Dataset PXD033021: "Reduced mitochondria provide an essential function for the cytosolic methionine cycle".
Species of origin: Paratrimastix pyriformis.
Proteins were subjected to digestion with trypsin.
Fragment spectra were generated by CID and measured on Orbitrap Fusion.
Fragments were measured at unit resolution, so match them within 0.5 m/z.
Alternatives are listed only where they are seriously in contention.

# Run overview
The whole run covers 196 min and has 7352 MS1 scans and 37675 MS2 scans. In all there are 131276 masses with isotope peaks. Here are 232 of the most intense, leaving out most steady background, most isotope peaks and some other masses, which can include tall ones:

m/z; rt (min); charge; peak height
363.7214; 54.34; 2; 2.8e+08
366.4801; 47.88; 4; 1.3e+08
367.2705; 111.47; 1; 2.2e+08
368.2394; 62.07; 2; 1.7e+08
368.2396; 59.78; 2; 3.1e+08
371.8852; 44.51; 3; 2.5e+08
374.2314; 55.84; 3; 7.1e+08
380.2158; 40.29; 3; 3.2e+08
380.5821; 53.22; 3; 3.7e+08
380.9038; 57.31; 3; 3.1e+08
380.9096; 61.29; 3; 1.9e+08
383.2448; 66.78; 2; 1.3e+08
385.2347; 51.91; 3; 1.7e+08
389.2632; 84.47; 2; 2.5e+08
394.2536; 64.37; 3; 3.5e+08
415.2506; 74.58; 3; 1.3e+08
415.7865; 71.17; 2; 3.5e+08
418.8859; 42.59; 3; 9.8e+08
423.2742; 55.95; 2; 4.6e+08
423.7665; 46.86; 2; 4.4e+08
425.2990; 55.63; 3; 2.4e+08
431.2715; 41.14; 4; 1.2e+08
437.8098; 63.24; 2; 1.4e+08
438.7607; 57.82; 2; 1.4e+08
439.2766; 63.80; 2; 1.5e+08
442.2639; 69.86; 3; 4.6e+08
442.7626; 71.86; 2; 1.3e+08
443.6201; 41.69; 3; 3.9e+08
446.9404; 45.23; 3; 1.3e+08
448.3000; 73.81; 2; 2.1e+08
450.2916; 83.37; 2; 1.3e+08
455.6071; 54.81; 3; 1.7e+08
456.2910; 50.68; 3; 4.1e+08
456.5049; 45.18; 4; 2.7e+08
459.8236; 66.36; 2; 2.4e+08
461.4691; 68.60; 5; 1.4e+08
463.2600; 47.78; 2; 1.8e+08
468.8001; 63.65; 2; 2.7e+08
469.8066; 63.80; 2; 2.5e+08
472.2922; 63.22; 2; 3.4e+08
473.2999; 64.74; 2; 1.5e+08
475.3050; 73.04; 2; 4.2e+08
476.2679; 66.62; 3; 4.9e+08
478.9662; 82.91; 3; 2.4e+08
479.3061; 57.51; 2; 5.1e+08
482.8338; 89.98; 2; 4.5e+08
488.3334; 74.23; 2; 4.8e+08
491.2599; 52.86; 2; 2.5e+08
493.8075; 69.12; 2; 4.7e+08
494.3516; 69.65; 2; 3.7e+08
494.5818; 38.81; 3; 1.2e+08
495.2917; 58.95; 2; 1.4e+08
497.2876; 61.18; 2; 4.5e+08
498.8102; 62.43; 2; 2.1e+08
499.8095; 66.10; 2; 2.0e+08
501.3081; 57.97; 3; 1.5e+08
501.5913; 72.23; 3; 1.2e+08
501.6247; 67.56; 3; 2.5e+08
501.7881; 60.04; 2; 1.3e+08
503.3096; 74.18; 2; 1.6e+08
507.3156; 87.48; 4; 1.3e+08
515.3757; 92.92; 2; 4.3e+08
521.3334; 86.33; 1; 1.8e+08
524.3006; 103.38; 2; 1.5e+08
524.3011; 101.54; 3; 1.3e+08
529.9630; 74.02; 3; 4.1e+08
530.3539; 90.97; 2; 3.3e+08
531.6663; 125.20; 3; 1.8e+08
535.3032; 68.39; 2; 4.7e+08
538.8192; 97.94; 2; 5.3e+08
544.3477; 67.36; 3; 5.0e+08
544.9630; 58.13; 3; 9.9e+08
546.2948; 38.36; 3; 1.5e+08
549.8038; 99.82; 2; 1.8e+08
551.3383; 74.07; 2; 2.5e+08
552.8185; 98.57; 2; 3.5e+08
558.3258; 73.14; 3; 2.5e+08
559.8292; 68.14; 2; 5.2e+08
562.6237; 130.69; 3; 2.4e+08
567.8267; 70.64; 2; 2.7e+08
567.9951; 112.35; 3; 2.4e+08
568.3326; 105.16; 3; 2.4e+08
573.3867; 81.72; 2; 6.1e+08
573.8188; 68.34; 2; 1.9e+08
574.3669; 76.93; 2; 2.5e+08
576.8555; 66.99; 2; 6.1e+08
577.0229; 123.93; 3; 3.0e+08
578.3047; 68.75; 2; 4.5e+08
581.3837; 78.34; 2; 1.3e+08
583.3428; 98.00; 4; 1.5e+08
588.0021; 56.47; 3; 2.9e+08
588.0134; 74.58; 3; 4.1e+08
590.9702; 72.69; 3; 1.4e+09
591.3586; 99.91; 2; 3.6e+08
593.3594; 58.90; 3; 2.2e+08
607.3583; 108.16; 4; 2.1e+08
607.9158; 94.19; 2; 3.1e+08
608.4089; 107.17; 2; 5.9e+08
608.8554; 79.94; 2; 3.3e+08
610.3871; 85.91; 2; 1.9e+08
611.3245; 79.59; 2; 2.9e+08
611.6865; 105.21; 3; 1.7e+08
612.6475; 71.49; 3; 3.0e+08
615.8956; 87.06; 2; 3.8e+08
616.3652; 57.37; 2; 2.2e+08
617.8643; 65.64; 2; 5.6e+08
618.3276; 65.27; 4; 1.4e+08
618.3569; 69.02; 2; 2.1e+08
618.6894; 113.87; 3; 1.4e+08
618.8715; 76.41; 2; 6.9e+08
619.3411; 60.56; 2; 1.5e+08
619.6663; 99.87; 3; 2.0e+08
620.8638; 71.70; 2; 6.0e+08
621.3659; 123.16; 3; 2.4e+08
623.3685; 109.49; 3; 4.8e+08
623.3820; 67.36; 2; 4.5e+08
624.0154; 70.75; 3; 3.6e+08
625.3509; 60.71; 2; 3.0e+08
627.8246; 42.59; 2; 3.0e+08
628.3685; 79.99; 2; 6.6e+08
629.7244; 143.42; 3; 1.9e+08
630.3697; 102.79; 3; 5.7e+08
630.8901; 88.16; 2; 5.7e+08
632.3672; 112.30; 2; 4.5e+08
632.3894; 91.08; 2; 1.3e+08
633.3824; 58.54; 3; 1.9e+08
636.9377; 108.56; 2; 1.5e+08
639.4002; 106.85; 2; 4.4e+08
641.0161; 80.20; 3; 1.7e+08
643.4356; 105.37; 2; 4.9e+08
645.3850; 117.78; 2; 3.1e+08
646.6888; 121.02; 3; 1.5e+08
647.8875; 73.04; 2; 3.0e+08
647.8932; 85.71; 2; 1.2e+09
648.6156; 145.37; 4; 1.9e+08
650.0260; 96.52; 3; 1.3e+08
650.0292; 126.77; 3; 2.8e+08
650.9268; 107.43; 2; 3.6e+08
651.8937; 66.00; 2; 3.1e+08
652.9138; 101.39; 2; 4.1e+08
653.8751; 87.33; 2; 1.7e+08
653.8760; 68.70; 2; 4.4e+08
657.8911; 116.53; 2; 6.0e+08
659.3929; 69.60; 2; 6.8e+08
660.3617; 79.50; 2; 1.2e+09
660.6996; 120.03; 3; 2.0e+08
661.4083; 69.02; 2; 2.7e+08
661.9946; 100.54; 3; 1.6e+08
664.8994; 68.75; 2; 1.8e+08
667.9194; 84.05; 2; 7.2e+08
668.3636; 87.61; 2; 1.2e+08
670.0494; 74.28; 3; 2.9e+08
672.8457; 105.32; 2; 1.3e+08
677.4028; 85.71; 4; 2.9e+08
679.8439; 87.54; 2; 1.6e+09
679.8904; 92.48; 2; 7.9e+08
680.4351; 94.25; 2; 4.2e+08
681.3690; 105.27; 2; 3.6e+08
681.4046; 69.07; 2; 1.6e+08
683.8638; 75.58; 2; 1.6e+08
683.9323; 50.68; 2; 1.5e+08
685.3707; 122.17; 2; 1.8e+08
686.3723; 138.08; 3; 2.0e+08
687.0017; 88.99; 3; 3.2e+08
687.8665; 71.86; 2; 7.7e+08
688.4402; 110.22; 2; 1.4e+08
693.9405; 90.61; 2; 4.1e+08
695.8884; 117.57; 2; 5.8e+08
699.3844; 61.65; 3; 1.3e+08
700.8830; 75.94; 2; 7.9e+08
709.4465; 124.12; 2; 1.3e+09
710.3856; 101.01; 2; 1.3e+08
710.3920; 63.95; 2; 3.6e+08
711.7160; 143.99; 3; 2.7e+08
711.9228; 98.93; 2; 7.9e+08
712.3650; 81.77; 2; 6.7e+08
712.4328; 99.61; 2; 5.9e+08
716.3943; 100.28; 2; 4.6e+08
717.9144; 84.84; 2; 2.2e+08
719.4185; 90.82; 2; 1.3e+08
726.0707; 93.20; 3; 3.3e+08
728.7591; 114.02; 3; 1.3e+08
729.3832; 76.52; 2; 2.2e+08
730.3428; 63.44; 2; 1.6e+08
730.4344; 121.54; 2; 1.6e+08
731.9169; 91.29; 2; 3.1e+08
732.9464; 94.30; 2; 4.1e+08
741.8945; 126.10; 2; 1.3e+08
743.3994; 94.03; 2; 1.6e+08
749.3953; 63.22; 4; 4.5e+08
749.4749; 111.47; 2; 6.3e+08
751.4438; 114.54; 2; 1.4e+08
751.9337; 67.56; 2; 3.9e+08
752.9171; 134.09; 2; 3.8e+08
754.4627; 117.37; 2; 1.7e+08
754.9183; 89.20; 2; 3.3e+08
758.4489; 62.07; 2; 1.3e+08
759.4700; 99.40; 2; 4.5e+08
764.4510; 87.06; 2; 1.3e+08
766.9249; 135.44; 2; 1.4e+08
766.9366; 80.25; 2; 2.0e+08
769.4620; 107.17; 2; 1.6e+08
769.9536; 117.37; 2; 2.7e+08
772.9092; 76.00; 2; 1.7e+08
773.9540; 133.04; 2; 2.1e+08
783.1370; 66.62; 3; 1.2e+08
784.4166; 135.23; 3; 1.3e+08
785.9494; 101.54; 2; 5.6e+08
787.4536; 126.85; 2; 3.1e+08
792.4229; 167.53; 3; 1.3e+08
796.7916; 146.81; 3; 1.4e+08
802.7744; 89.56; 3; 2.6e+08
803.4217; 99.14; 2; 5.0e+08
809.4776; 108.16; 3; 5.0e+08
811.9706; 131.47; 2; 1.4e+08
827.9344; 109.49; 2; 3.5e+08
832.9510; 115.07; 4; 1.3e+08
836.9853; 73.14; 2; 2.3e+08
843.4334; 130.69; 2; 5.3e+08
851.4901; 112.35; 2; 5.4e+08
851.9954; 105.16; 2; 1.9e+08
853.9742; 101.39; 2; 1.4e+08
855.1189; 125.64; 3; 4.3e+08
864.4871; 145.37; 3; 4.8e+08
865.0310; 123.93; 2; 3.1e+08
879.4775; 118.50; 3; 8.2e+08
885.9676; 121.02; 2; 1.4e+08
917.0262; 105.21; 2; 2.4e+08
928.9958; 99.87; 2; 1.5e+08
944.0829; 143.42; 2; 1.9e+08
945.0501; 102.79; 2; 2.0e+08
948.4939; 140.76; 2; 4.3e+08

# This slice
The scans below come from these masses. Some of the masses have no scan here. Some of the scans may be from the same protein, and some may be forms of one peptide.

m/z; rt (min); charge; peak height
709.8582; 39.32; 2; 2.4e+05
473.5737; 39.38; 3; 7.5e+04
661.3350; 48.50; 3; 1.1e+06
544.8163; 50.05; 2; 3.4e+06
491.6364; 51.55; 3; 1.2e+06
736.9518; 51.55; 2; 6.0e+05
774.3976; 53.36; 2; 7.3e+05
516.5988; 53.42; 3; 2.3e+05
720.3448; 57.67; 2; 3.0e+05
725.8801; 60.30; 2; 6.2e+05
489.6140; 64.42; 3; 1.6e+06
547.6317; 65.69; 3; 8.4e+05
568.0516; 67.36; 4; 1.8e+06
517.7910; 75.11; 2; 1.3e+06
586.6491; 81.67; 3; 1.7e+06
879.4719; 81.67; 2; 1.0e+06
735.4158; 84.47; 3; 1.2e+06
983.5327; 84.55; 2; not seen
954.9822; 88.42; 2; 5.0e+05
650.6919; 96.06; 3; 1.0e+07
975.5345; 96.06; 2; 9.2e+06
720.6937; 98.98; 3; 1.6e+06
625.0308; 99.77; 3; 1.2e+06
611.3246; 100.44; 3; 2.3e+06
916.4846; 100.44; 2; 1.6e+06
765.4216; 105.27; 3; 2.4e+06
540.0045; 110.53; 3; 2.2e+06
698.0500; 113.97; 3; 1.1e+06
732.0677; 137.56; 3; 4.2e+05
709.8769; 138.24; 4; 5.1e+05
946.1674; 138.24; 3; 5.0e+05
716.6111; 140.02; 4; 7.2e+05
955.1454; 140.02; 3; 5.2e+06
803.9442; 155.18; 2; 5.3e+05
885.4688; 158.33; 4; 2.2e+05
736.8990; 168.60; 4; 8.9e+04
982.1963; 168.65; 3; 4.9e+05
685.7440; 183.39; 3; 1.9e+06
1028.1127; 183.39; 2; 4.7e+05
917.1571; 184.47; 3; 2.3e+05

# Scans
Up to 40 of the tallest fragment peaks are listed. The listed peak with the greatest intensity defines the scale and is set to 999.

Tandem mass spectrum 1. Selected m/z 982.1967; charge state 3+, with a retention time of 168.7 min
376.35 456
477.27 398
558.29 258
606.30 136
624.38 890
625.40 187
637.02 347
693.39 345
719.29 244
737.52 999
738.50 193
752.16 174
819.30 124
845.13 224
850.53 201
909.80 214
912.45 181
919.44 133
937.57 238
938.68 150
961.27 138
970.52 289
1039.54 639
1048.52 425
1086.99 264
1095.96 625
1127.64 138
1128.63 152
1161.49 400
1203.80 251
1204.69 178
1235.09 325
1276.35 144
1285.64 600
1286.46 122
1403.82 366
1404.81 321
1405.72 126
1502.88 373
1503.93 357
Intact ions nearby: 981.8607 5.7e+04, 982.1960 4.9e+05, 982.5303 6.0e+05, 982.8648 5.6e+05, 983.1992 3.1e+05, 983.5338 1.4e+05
Fragment assignments:
y1 +K[TMT6plex]: 376.35
y2 +T: 477.27
y3 +F: 624.38
y4 +I: 737.52
y5 +I: 850.53
y6 +S: 937.57
y7 +W[Trp->Kynurenin]: 1127.64
b3 +[TMT6plex]-ITN: 558.29
b6 +PEQ: 912.45
b8 +YQ: 1203.80
b10 +SI: 1403.82
b11 +V: 1502.88
b11^2+: 752.16
b13^2+ +DA: 845.13
b14^2+ +E: 909.80
b18^2+: 1161.49
b19^2+ +F: 1235.09
b20^2+ +T: 1285.64
y3-H2O: 606.30
b10-H2O^2+: 693.39
b20-H2O^2+: 1276.35
y3 13C: 625.40
y4 13C: 738.50
y6 13C: 938.68
b8 13C: 1204.69
b10 13C: 1404.81
b11 13C: 1503.93
First choice: [TMT6plex]-ITNPEQYQSIVDAEW[Trp->Kynurenin]SIIFTK[TMT6plex]
Conf.: high, 90%
Other contenders: none found

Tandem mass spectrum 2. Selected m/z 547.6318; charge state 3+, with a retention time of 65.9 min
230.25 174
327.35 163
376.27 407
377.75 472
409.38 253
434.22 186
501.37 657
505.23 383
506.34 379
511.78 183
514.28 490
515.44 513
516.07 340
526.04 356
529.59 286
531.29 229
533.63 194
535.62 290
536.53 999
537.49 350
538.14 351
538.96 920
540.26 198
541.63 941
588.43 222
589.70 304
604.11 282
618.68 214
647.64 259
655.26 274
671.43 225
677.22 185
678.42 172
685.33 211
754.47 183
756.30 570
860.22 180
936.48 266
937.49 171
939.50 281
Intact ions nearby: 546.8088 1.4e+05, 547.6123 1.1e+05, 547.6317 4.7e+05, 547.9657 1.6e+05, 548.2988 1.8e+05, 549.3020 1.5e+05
Fragment assignments:
y8: 756.30
b8^2+: 514.28
b5-H2O: 754.47
a3: 501.37
y7 or b12^2+: 685.33
p-H2O^3+: 541.63
First choice: [TMT6plex]-DLADQLAAAEAAPR
Conf.: very low, 35%
Other contenders: none found

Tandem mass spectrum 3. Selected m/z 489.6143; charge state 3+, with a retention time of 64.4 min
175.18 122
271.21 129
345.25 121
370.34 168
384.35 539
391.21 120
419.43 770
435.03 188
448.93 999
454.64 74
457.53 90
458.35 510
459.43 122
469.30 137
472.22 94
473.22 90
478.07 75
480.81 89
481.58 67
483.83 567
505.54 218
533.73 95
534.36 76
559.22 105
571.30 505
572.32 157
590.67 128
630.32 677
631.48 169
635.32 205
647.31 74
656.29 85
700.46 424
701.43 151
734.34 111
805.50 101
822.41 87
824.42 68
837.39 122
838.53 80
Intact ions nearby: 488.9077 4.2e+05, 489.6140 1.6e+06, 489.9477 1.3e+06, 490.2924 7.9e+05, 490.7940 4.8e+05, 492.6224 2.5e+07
Fragment assignments:
y1 +R: 175.18
y4 +GLL: 458.35
y5 +L: 571.30
y6 +E: 700.46
y7 +H: 837.39
y7^2+: 419.43
y8^2+ +A: 454.64
b3 +[TMT6plex]-NNT: 559.22
b4 +A: 630.32
b5^2+ +H: 384.35
b6^2+ +E: 448.93
b8^2+ +LG: 533.73
b9^2+ +L: 590.67
b10^2+ +L: 647.31
y2-NH3: 271.21
y9^2+ or b7^2+: 505.54
p-H2O^3+: 483.83
y4 13C: 459.43
y5 13C: 572.32
b4 13C: 631.48
y6 13C: 701.43
y7 13C: 838.53
First choice: [TMT6plex]-NNTAHELGLLR
Conf.: very high, 99%
Other contenders: none found

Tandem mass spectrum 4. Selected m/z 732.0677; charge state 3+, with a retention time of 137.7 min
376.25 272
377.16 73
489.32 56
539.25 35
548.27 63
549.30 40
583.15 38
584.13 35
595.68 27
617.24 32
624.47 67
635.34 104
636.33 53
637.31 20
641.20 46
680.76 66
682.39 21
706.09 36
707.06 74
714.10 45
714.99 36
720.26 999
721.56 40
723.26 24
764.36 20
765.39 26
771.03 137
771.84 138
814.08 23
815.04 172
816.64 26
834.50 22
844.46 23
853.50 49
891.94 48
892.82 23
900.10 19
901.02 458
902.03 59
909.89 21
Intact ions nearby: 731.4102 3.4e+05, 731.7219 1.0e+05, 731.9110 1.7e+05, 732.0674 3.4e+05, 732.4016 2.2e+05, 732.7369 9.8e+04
Fragment assignments:
y1 +K[TMT6plex]: 376.25
y2 +I: 489.32
y5 +DET: 834.50
b14-H2O^2+: 901.02
y1 13C: 377.16
First choice: [TMT6plex]-TEAC[Carbamidomethyl]C[Carbamidomethyl]LILGIDETIK[TMT6plex]
Conf.: low, 60%
Other contenders: none found

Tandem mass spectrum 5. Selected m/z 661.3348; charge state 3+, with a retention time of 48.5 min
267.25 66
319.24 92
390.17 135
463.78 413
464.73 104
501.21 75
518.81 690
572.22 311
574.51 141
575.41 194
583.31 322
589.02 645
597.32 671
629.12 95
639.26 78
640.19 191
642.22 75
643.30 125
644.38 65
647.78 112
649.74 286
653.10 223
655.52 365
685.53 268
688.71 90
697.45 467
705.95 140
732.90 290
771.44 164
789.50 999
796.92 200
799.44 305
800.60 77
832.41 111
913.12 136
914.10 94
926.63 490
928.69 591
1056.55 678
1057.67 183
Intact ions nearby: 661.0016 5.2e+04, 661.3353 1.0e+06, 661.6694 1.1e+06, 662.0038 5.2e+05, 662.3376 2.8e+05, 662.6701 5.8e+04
Fragment assignments:
y3 +SGR: 319.24
y4 +A: 390.17
y8: 789.50
y9 +H: 926.63
y9^2+: 463.78
y12^2+ +NEQ: 649.74
y13^2+ +L: 705.95
b3 +[TMT6plex]-VNE: 572.22
b4 +L: 685.53
b5 +N: 799.44
b6 +E: 928.69
b7 +Q: 1056.55
b8^2+ +H: 597.32
b10^2+ +EA: 697.45
b11^2+ +A: 732.90
b12^2+ +Q: 796.92
b13^2+ +A: 832.41
y5-NH3: 501.21
y7-H2O: 642.22
y7-NH3: 643.30
b9-H2O^2+: 653.10
a5 or y8-H2O: 771.44
p-H2O^3+: 655.52
y7-NH3 13C: 644.38
b5 13C: 800.60
b7 13C: 1057.67
First choice: [TMT6plex]-VNELNEQHEAAQASGR
Conf.: very high, 99%
Other contenders: none found

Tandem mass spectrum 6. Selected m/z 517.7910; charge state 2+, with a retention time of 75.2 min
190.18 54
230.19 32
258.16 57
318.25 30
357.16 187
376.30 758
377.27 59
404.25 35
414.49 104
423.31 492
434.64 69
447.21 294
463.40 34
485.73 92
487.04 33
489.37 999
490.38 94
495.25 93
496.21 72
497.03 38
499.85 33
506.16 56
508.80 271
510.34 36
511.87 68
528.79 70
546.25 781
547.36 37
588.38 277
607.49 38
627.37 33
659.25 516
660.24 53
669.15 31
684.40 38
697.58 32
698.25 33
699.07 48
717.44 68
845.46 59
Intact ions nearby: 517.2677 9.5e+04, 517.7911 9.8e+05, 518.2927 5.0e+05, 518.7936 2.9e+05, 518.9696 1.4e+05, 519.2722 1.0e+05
Fragment assignments:
y1 +K[TMT6plex]: 376.30
y2 +I: 489.37
b5 or y3: 546.25
b6 or y4: 659.25
p-H2O^2+: 508.80
y1 13C: 377.27
y2 13C: 490.38
First choice: EDMIGIK[TMT6plex]
Conf.: moderate, 75%
Other contenders: none found

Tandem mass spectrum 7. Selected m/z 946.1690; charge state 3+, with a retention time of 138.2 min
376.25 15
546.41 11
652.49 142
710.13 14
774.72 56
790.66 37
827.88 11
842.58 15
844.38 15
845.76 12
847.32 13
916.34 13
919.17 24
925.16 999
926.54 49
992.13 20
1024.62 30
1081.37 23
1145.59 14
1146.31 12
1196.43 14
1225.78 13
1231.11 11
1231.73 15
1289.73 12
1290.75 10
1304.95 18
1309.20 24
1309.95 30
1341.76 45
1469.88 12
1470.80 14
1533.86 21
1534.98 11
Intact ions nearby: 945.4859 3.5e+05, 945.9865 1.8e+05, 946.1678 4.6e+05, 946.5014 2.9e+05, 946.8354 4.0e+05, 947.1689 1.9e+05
Fragment assignments:
y5: 790.66
y9^2+: 652.49
y11^2+ +ED: 774.72
y17^2+: 1081.37
b10: 1289.73
b12 +ED: 1533.86
b10 13C: 1290.75
b12 13C: 1534.98
First choice: [TMT6plex]-M[Oxidation]AVEAVQSLDEDLREDMIGIK[TMT6plex]
Conf.: high, 90%
Other contenders: none found

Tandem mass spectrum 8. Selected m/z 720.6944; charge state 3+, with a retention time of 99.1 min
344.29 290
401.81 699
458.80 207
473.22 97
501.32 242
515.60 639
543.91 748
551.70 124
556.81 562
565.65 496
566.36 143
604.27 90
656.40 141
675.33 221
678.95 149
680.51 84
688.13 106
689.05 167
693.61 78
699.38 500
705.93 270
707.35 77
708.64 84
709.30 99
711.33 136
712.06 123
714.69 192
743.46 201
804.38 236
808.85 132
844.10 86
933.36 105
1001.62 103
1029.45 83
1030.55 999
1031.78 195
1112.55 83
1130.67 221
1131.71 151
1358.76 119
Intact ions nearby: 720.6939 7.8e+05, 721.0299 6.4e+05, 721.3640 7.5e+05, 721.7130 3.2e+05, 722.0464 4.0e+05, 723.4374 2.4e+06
Fragment assignments:
y4: 473.22
y6 +MA: 675.33
y7 +E: 804.38
y8 +E: 933.36
y9 +P: 1030.55
y10^2+ +T: 566.36
y12 +NL: 1358.76
b3^2+ +[TMT6plex]-RWD: 344.29
b4^2+ +D: 401.81
b6 +NL: 1029.45
b7 +T: 1130.67
b9^2+ +PE: 678.95
b10^2+ +E: 743.46
b11^2+ +M: 808.85
b7-H2O: 1112.55
a6: 1001.62
b5^2+ or y8-NH3^2+: 458.80
y9^2+ or b6^2+: 515.60
p-H2O^3+: 714.69
b7 13C: 1131.71
First choice: [TMT6plex]-RWDDNLTPEEMAALNR
Conf.: very high, 99%
Other contenders: none found

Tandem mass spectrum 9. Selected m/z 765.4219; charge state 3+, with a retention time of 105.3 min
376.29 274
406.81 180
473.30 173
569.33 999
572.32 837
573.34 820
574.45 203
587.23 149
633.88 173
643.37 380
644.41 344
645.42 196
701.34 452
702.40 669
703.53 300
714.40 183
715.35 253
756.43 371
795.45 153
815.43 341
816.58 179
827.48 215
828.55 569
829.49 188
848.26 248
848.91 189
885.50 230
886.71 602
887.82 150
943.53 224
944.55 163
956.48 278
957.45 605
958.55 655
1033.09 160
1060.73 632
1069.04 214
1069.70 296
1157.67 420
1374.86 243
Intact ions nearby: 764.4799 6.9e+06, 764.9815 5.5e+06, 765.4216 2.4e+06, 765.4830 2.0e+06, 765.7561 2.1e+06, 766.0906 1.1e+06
Fragment assignments:
y10: 1157.67
b6^2+: 406.81
b9^2+ +PID: 569.33
b10^2+ +E: 633.88
b14^2+: 848.26
b18^2+: 1060.73
b6-NH3: 795.45
First choice: [TMT6plex]-GLAGQRPIDEGMLQPVLDR
Conf.: high, 90%
Other contenders: none found

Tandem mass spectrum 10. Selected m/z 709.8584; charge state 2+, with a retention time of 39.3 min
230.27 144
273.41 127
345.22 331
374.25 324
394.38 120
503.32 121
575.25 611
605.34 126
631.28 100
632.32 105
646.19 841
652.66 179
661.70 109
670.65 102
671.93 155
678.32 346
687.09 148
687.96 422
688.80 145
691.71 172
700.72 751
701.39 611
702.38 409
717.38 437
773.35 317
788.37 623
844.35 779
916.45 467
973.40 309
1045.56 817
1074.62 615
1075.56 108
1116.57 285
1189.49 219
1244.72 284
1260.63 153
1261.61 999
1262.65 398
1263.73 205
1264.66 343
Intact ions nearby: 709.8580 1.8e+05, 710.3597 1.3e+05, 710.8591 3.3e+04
Fragment assignments:
y3 +AQR: 374.25
y4 +E: 503.32
y5 +Q: 631.28
y6 +A: 702.38
y7 +A: 773.35
y8 +A: 844.35
y9 +E: 973.40
y10 +T: 1074.62
b1 +[TMT6plex]-D: 345.22
b3 +TE: 575.25
b5 +AA: 717.38
b6 +A: 788.37
b7 +Q: 916.45
b8 +E: 1045.56
b9 +A: 1116.57
b10 +Q: 1244.72
p-H2O^2+: 700.72
y10 13C: 1075.56
First choice: [TMT6plex]-DTEAAAQEAQR
Conf.: very high, 99%
Other contenders: none found

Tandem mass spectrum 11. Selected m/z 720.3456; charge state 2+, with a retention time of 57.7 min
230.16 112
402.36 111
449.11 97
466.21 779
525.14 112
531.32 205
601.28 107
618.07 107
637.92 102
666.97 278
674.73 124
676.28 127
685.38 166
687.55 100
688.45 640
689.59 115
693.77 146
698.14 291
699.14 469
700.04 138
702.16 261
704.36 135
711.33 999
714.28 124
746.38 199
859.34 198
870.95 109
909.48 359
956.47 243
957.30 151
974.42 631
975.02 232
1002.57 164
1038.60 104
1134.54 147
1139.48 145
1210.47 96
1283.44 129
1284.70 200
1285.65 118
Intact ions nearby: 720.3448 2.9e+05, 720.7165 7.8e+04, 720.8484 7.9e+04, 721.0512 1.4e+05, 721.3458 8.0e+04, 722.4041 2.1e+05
Fragment assignments:
y3 +C[Carbamidomethyl]MR: 466.21
y7: 909.48
y9 +TE: 1139.48
b2 +[TMT6plex]-AT: 402.36
b3 +E: 531.32
b5 +SQ: 746.38
b6 +I: 859.34
b7 +D: 974.42
b8 +C[Carbamidomethyl]: 1134.54
y3-NH3: 449.11
y5-H2O: 676.28
b4-NH3: 601.28
b7-H2O: 956.47
p-H2O^2+: 711.33
b7-H2O 13C: 957.30
First choice: [TMT6plex]-ATESQIDC[Carbamidomethyl]MR
Conf.: very high, 99%
Other contenders: none found

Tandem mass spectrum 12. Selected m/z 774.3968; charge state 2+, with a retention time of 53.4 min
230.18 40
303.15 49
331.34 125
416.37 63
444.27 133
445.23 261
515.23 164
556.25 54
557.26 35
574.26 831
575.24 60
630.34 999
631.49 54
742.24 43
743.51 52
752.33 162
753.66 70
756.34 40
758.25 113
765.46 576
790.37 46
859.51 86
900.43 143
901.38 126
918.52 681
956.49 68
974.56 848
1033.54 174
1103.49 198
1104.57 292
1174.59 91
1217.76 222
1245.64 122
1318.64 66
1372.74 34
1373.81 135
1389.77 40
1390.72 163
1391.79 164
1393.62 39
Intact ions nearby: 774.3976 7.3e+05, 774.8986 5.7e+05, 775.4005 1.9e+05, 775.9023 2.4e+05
Fragment assignments:
y4: 445.23
y5 +E: 574.26
y7 +TD: 790.37
y8 +Q: 918.52
y9 +D: 1033.54
y10 +A: 1104.57
y11 +L: 1217.76
b1 +[TMT6plex]-T: 331.34
b2 +L: 444.27
b3 +A: 515.23
b4 +D: 630.34
b5 +Q: 758.25
b6 +T: 859.51
b7 +D: 974.56
b8 +E: 1103.49
b9 +A: 1174.59
b10 +A: 1245.64
b11 +Q: 1373.81
y5-H2O: 556.25
y8-H2O: 900.43
b7-H2O: 956.49
a2: 416.37
p-H2O^2+: 765.46
y5 13C: 575.24
b4 13C: 631.49
First choice: [TMT6plex]-TLADQTDEAAQR
Conf.: very high, 99%
Other contenders: none found

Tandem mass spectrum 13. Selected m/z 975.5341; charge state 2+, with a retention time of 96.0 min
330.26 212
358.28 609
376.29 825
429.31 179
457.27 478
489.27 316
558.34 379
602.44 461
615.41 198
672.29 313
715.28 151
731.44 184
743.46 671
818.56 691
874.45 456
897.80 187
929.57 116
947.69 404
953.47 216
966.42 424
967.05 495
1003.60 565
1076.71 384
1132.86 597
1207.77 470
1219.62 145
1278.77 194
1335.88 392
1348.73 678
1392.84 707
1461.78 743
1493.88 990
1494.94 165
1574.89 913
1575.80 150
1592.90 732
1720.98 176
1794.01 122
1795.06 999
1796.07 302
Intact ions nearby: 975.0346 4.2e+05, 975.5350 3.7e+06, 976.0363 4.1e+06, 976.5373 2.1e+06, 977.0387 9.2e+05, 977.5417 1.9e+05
Fragment assignments:
y1 +K[TMT6plex]: 376.29
y2 +I: 489.27
y3 +L: 602.44
y4 +E: 731.44
y5 +S: 818.56
y6 +E: 947.69
y7 +E: 1076.71
y8 +M: 1207.77
y9 +A: 1278.77
y10 +G: 1335.88
y11 +G: 1392.84
y12 +T: 1493.88
y13 +V: 1592.90
b1 +[TMT6plex]-Q: 358.28
b2 +V: 457.27
b3 +T: 558.34
b4 +G: 615.41
b5 +G: 672.29
b6 +A: 743.46
b7 +M: 874.45
b8 +E: 1003.60
b9 +E: 1132.86
b10 +S: 1219.62
b11 +E: 1348.73
b12 +L: 1461.78
b13 +I: 1574.89
y6-H2O: 929.57
a1: 330.26
a2: 429.31
a6: 715.28
p-H2O^2+: 966.42
y12 13C: 1494.94
b13 13C: 1575.80
First choice: [TMT6plex]-QVTGGAMEESELIK[TMT6plex]
Conf.: very high, 99%
Other contenders: none found

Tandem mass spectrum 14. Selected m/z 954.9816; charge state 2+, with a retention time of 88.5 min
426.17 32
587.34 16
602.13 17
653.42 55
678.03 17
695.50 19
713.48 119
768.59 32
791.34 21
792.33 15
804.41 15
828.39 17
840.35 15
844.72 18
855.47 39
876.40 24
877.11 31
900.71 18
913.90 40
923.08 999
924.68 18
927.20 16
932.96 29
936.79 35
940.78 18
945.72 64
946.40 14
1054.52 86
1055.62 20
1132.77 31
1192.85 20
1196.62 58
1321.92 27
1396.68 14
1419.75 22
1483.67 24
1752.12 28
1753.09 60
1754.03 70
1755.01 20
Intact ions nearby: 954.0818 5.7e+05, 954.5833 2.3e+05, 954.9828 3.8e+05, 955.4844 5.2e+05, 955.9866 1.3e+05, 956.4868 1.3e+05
Fragment assignments:
y4: 426.17
y7 +TVS: 713.48
y10 +PED: 1054.52
b5: 855.47
b8 +PED: 1196.62
b10 +TV: 1396.68
b11 +S: 1483.67
y10 13C: 1055.62
First choice: [TMT6plex]-TYTM[Oxidation]LPEDTVSPPGR
Conf.: high, 90%
Other contenders: none found

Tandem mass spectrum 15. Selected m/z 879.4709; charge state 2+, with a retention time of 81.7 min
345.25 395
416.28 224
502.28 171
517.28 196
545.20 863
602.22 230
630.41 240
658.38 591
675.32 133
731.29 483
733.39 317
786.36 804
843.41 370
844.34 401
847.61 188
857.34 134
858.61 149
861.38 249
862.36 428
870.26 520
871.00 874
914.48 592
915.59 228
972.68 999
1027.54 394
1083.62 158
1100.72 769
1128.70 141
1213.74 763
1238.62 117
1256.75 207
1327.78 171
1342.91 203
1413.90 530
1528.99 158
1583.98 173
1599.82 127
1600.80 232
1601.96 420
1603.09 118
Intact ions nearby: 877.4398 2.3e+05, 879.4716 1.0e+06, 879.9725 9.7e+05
Fragment assignments:
y4: 502.28
y5 +Q: 630.41
y6 +T: 731.29
y7 +L: 844.34
y9 +GA: 972.68
y10 +Q: 1100.72
y11 +L: 1213.74
y12 +E: 1342.91
y13 +A: 1413.90
b1 +[TMT6plex]-D: 345.25
b2 +A: 416.28
b3 +E: 545.20
b4 +L: 658.38
b5 +Q: 786.36
b6 +G: 843.41
b7 +A: 914.48
b8 +L: 1027.54
b9 +T: 1128.70
b10 +Q: 1256.75
b11 +A: 1327.78
b13 +QQ: 1583.98
y10-NH3: 1083.62
b10-H2O: 1238.62
a3: 517.28
p-H2O^2+: 870.26
First choice: [TMT6plex]-DAELQGALTQAQQR
Conf.: very high, 99%
Other contenders: none found

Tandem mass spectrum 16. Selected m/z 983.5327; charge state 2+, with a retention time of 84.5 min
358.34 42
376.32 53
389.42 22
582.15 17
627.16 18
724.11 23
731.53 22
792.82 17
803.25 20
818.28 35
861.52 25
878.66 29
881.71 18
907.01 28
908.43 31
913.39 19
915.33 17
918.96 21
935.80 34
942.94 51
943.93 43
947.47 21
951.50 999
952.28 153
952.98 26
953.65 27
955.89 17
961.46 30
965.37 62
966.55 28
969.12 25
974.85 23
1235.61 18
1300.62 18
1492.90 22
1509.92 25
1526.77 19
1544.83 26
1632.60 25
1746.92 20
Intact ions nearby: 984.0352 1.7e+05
Against scan 13, this peptide measures about 16.00 Da heavier. Shared peaks include that scan's y1, y4 and y6. Moved by the same mass: that scan's b10 to 1235.61, y12 to 1509.92.
Fragment assignments:
y1 +K[TMT6plex]: 376.32
y4 +ELI: 731.53
y6 +ES: 947.47
y12: 1509.92
b10: 1235.61
y12-NH3: 1492.90
First choice: [TMT6plex]-QVTGGAM[Oxidation]EESELIK[TMT6plex]
Conf.: high, 90%
Other contenders: none found

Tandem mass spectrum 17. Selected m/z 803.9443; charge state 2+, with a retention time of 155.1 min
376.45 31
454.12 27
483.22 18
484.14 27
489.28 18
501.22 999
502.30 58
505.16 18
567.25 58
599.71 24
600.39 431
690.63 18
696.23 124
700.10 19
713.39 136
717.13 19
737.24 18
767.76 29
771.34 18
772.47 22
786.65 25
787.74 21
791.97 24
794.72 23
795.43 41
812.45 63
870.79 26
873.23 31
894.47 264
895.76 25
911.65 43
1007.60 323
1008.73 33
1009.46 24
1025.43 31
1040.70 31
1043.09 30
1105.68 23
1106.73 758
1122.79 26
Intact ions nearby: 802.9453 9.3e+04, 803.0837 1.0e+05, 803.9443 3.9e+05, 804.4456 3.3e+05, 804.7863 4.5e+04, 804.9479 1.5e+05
Fragment assignments: no ion series assigned
First choice: no peptide assigned

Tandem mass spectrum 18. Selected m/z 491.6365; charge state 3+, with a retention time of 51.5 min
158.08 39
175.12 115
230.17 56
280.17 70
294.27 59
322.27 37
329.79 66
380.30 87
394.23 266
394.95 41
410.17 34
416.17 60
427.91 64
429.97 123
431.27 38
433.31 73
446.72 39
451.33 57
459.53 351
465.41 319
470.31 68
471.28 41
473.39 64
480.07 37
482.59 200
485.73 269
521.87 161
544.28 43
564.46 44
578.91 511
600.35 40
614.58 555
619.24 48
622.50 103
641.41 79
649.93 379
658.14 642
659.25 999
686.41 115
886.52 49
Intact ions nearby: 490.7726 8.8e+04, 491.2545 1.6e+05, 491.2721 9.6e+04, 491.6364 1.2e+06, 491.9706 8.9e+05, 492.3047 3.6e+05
Fragment assignments:
y1 +R: 175.12
y4 +NAA: 431.27
y5 +L: 544.28
y7 +AA: 686.41
y9 +AE: 886.52
b1^2+ +[TMT6plex]-K[TMT6plex]: 294.27
b2^2+ +A: 329.79
b3^2+ +E: 394.23
b4^2+ +A: 429.97
b5^2+ +A: 465.41
b6^2+ +L: 521.87
b7^2+ +N: 578.91
b8^2+ +A: 614.58
b9^2+ +A: 649.93
y1-NH3: 158.08
p-H2O^3+: 485.73
First choice: [TMT6plex]-K[TMT6plex]AEAALNAAR
Conf.: very high, 99%
Other contenders: none found

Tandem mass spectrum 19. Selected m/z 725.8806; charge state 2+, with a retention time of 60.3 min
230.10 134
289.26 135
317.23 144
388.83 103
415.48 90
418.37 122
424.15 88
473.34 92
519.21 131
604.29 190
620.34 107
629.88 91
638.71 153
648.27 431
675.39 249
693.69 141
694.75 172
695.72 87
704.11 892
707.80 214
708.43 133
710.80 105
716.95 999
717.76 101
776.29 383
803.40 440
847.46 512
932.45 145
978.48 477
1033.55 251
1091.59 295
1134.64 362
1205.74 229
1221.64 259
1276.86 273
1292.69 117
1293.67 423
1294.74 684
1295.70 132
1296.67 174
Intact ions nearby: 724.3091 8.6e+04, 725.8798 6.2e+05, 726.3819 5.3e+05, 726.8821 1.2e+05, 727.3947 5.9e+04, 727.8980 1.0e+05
Fragment assignments:
y4: 473.34
y5 +M: 604.29
y6 +A: 675.39
y7 +Q: 803.40
y8 +E: 932.45
y9 +T: 1033.55
y10 +T: 1134.64
b1 +[TMT6plex]-S: 317.23
b2 +T: 418.37
b3 +T: 519.21
b4 +E: 648.27
b5 +Q: 776.29
b6 +A: 847.46
b7 +M: 978.48
b8 +L: 1091.59
b9 +N: 1205.74
a1: 289.26
a4: 620.34
p-H2O^2+: 716.95
First choice: [TMT6plex]-STTEQAMLNAR
Conf.: very high, 99%
Other contenders: none found

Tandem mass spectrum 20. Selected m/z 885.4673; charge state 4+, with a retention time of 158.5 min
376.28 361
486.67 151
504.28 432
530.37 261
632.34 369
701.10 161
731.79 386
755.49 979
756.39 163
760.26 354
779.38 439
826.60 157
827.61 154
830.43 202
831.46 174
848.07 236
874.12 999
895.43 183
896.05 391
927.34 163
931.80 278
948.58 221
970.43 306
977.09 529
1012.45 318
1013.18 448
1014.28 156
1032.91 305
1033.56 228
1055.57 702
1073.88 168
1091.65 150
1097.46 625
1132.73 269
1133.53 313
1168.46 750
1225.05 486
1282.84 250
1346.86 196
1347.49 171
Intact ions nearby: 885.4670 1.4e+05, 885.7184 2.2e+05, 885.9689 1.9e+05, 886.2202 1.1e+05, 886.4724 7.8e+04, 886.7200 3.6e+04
Fragment assignments:
y1 +K[TMT6plex]: 376.28
y2 +Q: 504.28
y3 +Q: 632.34
y4 +Q: 760.26
y7 +DES: 1091.65
y16^2+: 1012.45
b16^2+: 1032.91
b17^2+ +Q: 1097.46
b18^2+ +A: 1132.73
b19^2+ +A: 1168.46
b20^2+ +L: 1225.05
y5-NH3: 830.43
b22^2+ or y10: 1346.86
First choice: [TMT6plex]-ELAAQFEQLQQHLGELQAALDESQQQK[TMT6plex]
Conf.: high, 90%
Other contenders: none found

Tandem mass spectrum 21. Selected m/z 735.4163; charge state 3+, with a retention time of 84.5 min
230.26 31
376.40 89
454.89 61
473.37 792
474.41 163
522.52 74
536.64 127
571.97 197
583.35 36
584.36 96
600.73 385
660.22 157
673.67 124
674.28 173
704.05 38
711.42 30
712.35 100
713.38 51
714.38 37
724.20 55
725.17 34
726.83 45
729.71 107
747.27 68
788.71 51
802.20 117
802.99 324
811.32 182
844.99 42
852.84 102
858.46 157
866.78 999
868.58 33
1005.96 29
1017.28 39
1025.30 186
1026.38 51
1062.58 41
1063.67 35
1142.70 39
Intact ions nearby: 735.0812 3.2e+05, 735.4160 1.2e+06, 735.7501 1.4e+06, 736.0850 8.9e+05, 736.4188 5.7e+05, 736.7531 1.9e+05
Fragment assignments:
y1 +K[TMT6plex]: 376.40
y2 +P: 473.37
y5 +EQQ: 858.46
y7 +GF: 1062.58
b4^2+: 454.89
b5^2+ +Y: 536.64
b6 +A: 1142.70
b6^2+: 571.97
b7^2+ +G: 600.73
b8^2+ +F: 673.67
b11^2+ +EQQ: 866.78
y3-H2O: 583.35
y3-NH3: 584.36
y4-H2O: 711.42
y4-NH3: 712.35
y2 13C: 474.41
y4-NH3 13C: 713.38
y7 13C: 1063.67
First choice: [TMT6plex]-K[TMT6plex]SFSYAGFEQQPK[TMT6plex]
Conf.: very high, 99%
Other contenders: none found

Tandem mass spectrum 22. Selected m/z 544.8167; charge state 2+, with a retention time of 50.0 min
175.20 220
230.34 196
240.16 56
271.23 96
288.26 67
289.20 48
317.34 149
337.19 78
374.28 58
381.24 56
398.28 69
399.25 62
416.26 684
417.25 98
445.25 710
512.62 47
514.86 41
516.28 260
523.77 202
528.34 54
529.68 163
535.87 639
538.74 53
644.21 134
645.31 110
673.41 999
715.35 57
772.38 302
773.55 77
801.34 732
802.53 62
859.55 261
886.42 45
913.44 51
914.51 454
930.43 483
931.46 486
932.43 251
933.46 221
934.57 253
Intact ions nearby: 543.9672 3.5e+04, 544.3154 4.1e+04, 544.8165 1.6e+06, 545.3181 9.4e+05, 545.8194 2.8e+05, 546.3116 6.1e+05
Fragment assignments:
y1 +R: 175.20
y2 +L: 288.26
y3 +Q: 416.26
y5 +VE: 644.21
y6 +A: 715.35
y7 +G: 772.38
b1 +[TMT6plex]-S: 317.34
b2 +G: 374.28
b3 +A: 445.25
b5 +VE: 673.41
b6 +Q: 801.34
b7 +L: 914.51
y2-NH3: 271.23
y3-H2O: 398.28
y4-NH3: 528.34
a4: 516.28
a7: 886.42
p-H2O^2+: 535.87
y7 13C: 773.55
b6 13C: 802.53
First choice: [TMT6plex]-SGAVEQLR
Conf.: very high, 99%
Other contenders: none found

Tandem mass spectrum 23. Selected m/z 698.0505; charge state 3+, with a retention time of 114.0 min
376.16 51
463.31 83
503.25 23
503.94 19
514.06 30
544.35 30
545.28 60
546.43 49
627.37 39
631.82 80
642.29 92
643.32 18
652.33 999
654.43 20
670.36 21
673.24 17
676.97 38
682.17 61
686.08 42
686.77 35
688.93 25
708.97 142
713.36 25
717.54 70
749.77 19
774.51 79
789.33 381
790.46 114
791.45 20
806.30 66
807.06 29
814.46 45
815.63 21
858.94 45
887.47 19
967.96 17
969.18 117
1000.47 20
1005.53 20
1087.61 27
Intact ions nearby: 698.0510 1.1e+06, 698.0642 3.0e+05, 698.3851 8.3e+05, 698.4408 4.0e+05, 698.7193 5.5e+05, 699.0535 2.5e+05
Relative to scan 7, this peptide measures about 744.36 Da lighter. Shared peaks include that scan's y5, y9^2+ and y11^2+. Moved by the same mass: scan 7's b10 to 545.28 (b3 here), b12 to 789.33 (b5 here).
Fragment assignments:
y1 +K[TMT6plex]: 376.16
y5: 790.46
y9^2+: 652.33
y11^2+ +ED: 774.51
b3 +[TMT6plex]-SLD: 545.28
b5 +ED: 789.33
b10^2+: 717.54
b13^2+ +IGI: 858.94
y5 13C: 791.45
First choice: [TMT6plex]-SLDEDLREDMIGIK[TMT6plex]
Conf.: high, 85%
Other contenders: none found

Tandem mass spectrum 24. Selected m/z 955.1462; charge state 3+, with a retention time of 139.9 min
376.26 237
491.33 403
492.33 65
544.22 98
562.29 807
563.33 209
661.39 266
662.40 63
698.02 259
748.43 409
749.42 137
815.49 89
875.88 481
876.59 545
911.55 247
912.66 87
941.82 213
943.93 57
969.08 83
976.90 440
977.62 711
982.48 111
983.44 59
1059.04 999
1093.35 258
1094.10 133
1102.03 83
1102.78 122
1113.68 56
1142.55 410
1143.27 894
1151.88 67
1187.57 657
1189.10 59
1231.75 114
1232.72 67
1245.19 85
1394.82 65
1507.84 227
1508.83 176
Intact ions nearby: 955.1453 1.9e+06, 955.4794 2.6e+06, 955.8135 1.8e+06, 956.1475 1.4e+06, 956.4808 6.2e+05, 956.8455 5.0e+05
Fragment assignments:
y1 +K[TMT6plex]: 376.26
y2 +D: 491.33
y3 +A: 562.29
y4 +V: 661.39
y5 +S: 748.43
y6 +Y: 911.55
y7 +A: 982.48
y8 +M: 1113.68
b5: 815.49
b8 +C[Carbamidomethyl]QQ: 1231.75
b9 +Y: 1394.82
b9^2+: 698.02
b10 +I: 1507.84
b12^2+ +NE: 875.88
b13^2+ +M: 941.82
b14^2+ +A: 976.90
b16^2+ +YS: 1102.03
b17^2+ +V: 1151.88
b18^2+ +A: 1187.57
y3-H2O: 544.22
b17-H2O^2+: 1142.55
y2 13C: 492.33
y3 13C: 563.33
y4 13C: 662.40
y5 13C: 749.42
y6 13C: 912.66
y7 13C: 983.44
b8 13C: 1232.72
b10 13C: 1508.83
First choice: [TMT6plex]-LAC[Carbamidomethyl]QLC[Carbamidomethyl]QQYINEMAYSVADK[TMT6plex]
Conf.: very high, 99%
Other contenders: none found

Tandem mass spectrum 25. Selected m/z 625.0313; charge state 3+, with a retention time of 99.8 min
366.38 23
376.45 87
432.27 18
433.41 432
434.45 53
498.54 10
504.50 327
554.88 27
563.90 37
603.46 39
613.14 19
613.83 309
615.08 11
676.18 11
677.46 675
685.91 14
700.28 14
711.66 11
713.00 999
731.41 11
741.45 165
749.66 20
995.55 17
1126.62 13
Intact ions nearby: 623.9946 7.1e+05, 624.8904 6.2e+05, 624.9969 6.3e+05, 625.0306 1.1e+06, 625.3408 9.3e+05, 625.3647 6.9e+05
Fragment assignments:
y1 +K[TMT6plex]: 376.45
y3 +QV: 603.46
y8-H2O^2+: 563.90
First choice: [TMT6plex]-VASLEEINANQVK[TMT6plex]
Conf.: low, 40%
Other contenders: none found

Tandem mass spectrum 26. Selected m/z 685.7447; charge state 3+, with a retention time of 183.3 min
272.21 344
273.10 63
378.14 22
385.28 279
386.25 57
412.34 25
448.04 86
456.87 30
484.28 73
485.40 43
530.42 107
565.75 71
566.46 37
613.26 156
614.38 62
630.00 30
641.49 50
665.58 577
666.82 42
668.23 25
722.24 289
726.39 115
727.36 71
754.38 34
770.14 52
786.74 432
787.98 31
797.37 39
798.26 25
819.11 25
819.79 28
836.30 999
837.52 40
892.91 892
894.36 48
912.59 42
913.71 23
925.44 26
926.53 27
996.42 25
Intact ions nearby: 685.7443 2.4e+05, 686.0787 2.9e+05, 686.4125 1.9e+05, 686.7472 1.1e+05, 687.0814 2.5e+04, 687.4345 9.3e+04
Fragment assignments:
y2 +PR: 272.21
y3 +I: 385.28
y4 +V: 484.28
y5 +E: 613.26
y6 +L: 726.39
y7 +A: 797.37
y8 +Q: 925.44
b4: 641.49
b5 +I: 754.38
b7 +SA: 912.59
b8^2+ +F: 530.42
b10^2+ +AQ: 630.00
b11^2+ +A: 665.58
b12^2+ +L: 722.24
b13^2+ +E: 786.74
b14^2+ +V: 836.30
b15^2+ +I: 892.91
y3 13C: 386.25
y5 13C: 614.38
y7 13C: 798.26
b7 13C: 913.71
First choice: [TMT6plex]-GQLIISAFAQALEVIPR
Conf.: very high, 99%
Other contenders: none found

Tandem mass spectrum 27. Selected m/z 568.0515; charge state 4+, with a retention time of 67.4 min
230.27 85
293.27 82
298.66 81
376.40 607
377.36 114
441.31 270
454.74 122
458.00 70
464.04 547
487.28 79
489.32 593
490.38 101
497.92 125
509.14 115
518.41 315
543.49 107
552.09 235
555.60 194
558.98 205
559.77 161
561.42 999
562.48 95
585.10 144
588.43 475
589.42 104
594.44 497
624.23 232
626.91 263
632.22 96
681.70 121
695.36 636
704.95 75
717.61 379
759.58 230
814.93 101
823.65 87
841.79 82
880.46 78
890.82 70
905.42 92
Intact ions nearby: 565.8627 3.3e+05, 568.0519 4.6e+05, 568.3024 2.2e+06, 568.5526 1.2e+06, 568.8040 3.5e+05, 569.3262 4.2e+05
Fragment assignments:
y1 +K[TMT6plex]: 376.40
y2 +L: 489.32
y3 +V: 588.43
y4 +E: 717.61
y5 +Y: 880.46
y10^2+: 759.58
y11^2+ +Q: 823.65
b2 +[TMT6plex]-QE: 487.28
b3 +H: 624.23
b6^2+ +QEL: 497.92
b8^2+ +EE: 626.91
b10^3+ +HY: 518.41
b11^2+ +E: 841.79
b11^3+: 561.42
b12^2+ +V: 890.82
b12^3+: 594.44
b9^3+ or y9^3+: 464.04
b13^3+ or y13-H2O^3+: 632.22
b9^2+ or y9^2+: 695.36
y1 13C: 377.36
y2 13C: 490.38
y3 13C: 589.42
First choice: [TMT6plex]-QEHQELEEHYEVLK[TMT6plex]
Conf.: very high, 99%
Other contenders: none found

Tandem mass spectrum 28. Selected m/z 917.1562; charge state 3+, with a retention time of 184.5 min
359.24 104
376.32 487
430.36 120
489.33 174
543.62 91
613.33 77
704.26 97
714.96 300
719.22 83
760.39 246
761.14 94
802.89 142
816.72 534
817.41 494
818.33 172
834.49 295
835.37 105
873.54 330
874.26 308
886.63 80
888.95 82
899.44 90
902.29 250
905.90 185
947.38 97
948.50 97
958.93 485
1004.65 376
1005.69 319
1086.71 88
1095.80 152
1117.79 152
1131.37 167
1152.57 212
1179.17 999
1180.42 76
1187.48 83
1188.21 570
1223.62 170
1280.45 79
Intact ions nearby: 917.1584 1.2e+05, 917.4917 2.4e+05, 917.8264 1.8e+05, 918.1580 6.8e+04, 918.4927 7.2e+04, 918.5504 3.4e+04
Fragment assignments:
y1 +K[TMT6plex]: 376.32
y2 +I: 489.33
y5 +DET: 834.49
y7 +GI: 1004.65
y8 +L: 1117.79
b7: 886.63
b9 +EA: 1086.71
b11^2+ +C[Carbamidomethyl]C[Carbamidomethyl]: 704.26
b12^2+ +L: 760.39
b13^2+ +I: 816.72
b14^2+ +L: 873.54
b15^2+ +G: 902.29
b16^2+ +I: 958.93
b19^2+ +DET: 1131.37
b20^2+ +I: 1187.48
y1-NH3: 359.24
y5 13C: 835.37
First choice: [TMT6plex]-N[Deamidated]ALNAATEAC[Carbamidomethyl]C[Carbamidomethyl]LILGIDETIK[TMT6plex]
Conf.: low, 45%
Other contenders: [TMT6plex]-NALN[Deamidated]AATEAC[Carbamidomethyl]C[Carbamidomethyl]LILGIDETIK[TMT6plex] (low, 40%)

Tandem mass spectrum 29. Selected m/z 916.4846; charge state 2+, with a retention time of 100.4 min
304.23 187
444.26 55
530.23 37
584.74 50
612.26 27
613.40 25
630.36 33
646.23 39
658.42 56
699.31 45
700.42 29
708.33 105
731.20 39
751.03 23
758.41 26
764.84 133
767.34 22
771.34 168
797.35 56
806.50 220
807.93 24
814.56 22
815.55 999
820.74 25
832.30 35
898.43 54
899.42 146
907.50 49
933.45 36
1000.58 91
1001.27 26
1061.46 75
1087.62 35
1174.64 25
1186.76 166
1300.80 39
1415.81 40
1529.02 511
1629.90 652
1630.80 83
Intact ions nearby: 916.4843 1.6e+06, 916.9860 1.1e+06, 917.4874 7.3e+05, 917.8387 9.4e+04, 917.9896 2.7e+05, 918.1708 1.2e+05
Fragment assignments:
y3 +TPS: 304.23
y6 +NDI: 646.23
y8 +SV: 832.30
y9 +T: 933.45
y10 +Q: 1061.46
y11 +I: 1174.64
b4: 530.23
b5 +Q: 658.42
b6 +I: 771.34
b7 +Q: 899.42
b8 +T: 1000.58
b9 +S: 1087.62
b10 +V: 1186.76
b11 +N: 1300.80
b12 +D: 1415.81
b13 +I: 1529.02
b14 +T: 1629.90
y8-H2O: 814.56
a5: 630.36
p-H2O^2+: 907.50
b14 13C: 1630.80
First choice: [TMT6plex]-ATGAQIQTSVNDITPS
Conf.: very high, 99%
Other contenders: none found

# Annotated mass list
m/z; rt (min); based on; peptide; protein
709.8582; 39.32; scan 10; [TMT6plex]-DTEAAAQEAQR; Uncharacterized protein (A0ABQ8UHS0)
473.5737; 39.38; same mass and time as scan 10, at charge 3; [TMT6plex]-DTEAAAQEAQR; Uncharacterized protein (A0ABQ8UHS0)
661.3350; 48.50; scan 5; [TMT6plex]-VNELNEQHEAAQASGR; Uncharacterized protein (A0ABQ8UHS0)
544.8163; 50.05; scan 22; [TMT6plex]-SGAVEQLR; Signal recognition particle receptor subunit alpha (A0ABQ8UU29)
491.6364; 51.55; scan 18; [TMT6plex]-K[TMT6plex]AEAALNAAR; Uncharacterized protein (A0ABQ8UHS0)
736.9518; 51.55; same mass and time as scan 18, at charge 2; [TMT6plex]-K[TMT6plex]AEAALNAAR; Uncharacterized protein (A0ABQ8UHS0)
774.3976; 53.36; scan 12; [TMT6plex]-TLADQTDEAAQR; Uncharacterized protein (A0ABQ8UHS0)
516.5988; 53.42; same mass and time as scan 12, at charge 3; [TMT6plex]-TLADQTDEAAQR; Uncharacterized protein (A0ABQ8UHS0)
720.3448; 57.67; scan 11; [TMT6plex]-ATESQIDC[Carbamidomethyl]MR; F-box domain-containing protein (A0ABQ8UQK3)
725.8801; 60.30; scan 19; [TMT6plex]-STTEQAMLNAR; Uncharacterized protein (A0ABQ8UHS0)
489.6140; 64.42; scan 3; [TMT6plex]-NNTAHELGLLR; Uncharacterized protein (A0ABQ8UHS0)
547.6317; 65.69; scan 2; [TMT6plex]-DLADQLAAAEAAPR (only a guess); F-box domain-containing protein (A0ABQ8UQK3), if the peptide is right
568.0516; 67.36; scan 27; [TMT6plex]-QEHQELEEHYEVLK[TMT6plex]; Uncharacterized protein (A0ABQ8UHS0)
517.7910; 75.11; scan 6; EDMIGIK[TMT6plex] (uncertain); T-complex protein 1 subunit eta (A0ABQ8U6R9), if the peptide is right
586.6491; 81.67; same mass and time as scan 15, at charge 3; [TMT6plex]-DAELQGALTQAQQR; Uncharacterized protein (A0ABQ8UHS0)
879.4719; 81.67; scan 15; [TMT6plex]-DAELQGALTQAQQR; Uncharacterized protein (A0ABQ8UHS0)
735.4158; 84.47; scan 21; [TMT6plex]-K[TMT6plex]SFSYAGFEQQPK[TMT6plex]; T-complex protein 1 subunit eta (A0ABQ8U6R9)
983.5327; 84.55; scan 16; [TMT6plex]-QVTGGAM[Oxidation]EESELIK[TMT6plex]; T-complex protein 1 subunit eta (A0ABQ8U6R9)
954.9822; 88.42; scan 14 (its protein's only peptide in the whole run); [TMT6plex]-TYTM[Oxidation]LPEDTVSPPGR; Maltase 1 (A0ABQ8UY51) (rests on one peptide)
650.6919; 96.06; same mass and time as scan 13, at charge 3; [TMT6plex]-QVTGGAMEESELIK[TMT6plex]; T-complex protein 1 subunit eta (A0ABQ8U6R9)
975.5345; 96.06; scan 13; [TMT6plex]-QVTGGAMEESELIK[TMT6plex]; T-complex protein 1 subunit eta (A0ABQ8U6R9)
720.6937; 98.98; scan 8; [TMT6plex]-RWDDNLTPEEMAALNR; Signal recognition particle receptor subunit alpha (A0ABQ8UU29)
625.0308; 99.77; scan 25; [TMT6plex]-VASLEEINANQVK[TMT6plex] (only a guess); Uncharacterized protein (A0ABQ8UHS0), if the peptide is right
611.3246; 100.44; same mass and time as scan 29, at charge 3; [TMT6plex]-ATGAQIQTSVNDITPS; T-complex protein 1 subunit eta (A0ABQ8U6R9)
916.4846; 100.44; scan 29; [TMT6plex]-ATGAQIQTSVNDITPS; T-complex protein 1 subunit eta (A0ABQ8U6R9)
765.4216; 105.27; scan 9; [TMT6plex]-GLAGQRPIDEGMLQPVLDR; Signal recognition particle receptor subunit alpha (A0ABQ8UU29)
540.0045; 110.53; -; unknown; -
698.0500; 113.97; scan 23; [TMT6plex]-SLDEDLREDMIGIK[TMT6plex]; T-complex protein 1 subunit eta (A0ABQ8U6R9)
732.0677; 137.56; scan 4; [TMT6plex]-TEAC[Carbamidomethyl]C[Carbamidomethyl]LILGIDETIK[TMT6plex] (uncertain); T-complex protein 1 subunit eta (A0ABQ8U6R9), if the peptide is right
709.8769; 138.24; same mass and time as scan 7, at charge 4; [TMT6plex]-M[Oxidation]AVEAVQSLDEDLREDMIGIK[TMT6plex]; T-complex protein 1 subunit eta (A0ABQ8U6R9)
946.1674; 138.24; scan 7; [TMT6plex]-M[Oxidation]AVEAVQSLDEDLREDMIGIK[TMT6plex]; T-complex protein 1 subunit eta (A0ABQ8U6R9)
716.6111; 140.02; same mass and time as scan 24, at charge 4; [TMT6plex]-LAC[Carbamidomethyl]QLC[Carbamidomethyl]QQYINEMAYSVADK[TMT6plex]; T-complex protein 1 subunit eta (A0ABQ8U6R9)
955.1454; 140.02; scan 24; [TMT6plex]-LAC[Carbamidomethyl]QLC[Carbamidomethyl]QQYINEMAYSVADK[TMT6plex]; T-complex protein 1 subunit eta (A0ABQ8U6R9)
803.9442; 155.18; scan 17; unknown; -
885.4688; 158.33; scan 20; [TMT6plex]-ELAAQFEQLQQHLGELQAALDESQQQK[TMT6plex]; Uncharacterized protein (A0ABQ8UHS0)
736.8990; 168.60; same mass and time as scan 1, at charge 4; [TMT6plex]-ITNPEQYQSIVDAEW[Trp->Kynurenin]SIIFTK[TMT6plex]; T-complex protein 1 subunit eta (A0ABQ8U6R9)
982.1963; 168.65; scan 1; [TMT6plex]-ITNPEQYQSIVDAEW[Trp->Kynurenin]SIIFTK[TMT6plex]; T-complex protein 1 subunit eta (A0ABQ8U6R9)
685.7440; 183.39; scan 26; [TMT6plex]-GQLIISAFAQALEVIPR; T-complex protein 1 subunit eta (A0ABQ8U6R9)
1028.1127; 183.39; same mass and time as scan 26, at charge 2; [TMT6plex]-GQLIISAFAQALEVIPR; T-complex protein 1 subunit eta (A0ABQ8U6R9)
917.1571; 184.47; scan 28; [TMT6plex]-N[Deamidated]ALNAATEAC[Carbamidomethyl]C[Carbamidomethyl]LILGIDETIK[TMT6plex] (site uncertain); T-complex protein 1 subunit eta (A0ABQ8U6R9)

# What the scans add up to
- Scans 1, 7, 13, 16, 21, 23, 24, 26, 28 and 29: 9 peptides of T-complex protein 1 subunit eta (PAPYR_10108, A0ABQ8U6R9). These scans cover residues 105-124, 156-190, 196-208, 235-255, 303-318, 409-425 and 479-499 of its 537 residues. Scans 4 and 6 may belong here too.
- Scans 3, 5, 10, 12, 15, 18, 19, 20 and 27: 9 peptides of Uncharacterized protein (PAPYR_5296, A0ABQ8UHS0). These scans cover residues 292-307, 417-427, 896-907, 1066-1076, 1250-1259, 1526-1539, 1688-1701, 1853-1863 and 1926-1952 of its 2769 residues. Scan 25 may belong here too.
- Scans 8, 9 and 22: 3 peptides of Signal recognition particle receptor subunit alpha (PAPYR_1532, A0ABQ8UU29). These scans cover residues 274-289, 382-400 and 586-593 of its 734 residues.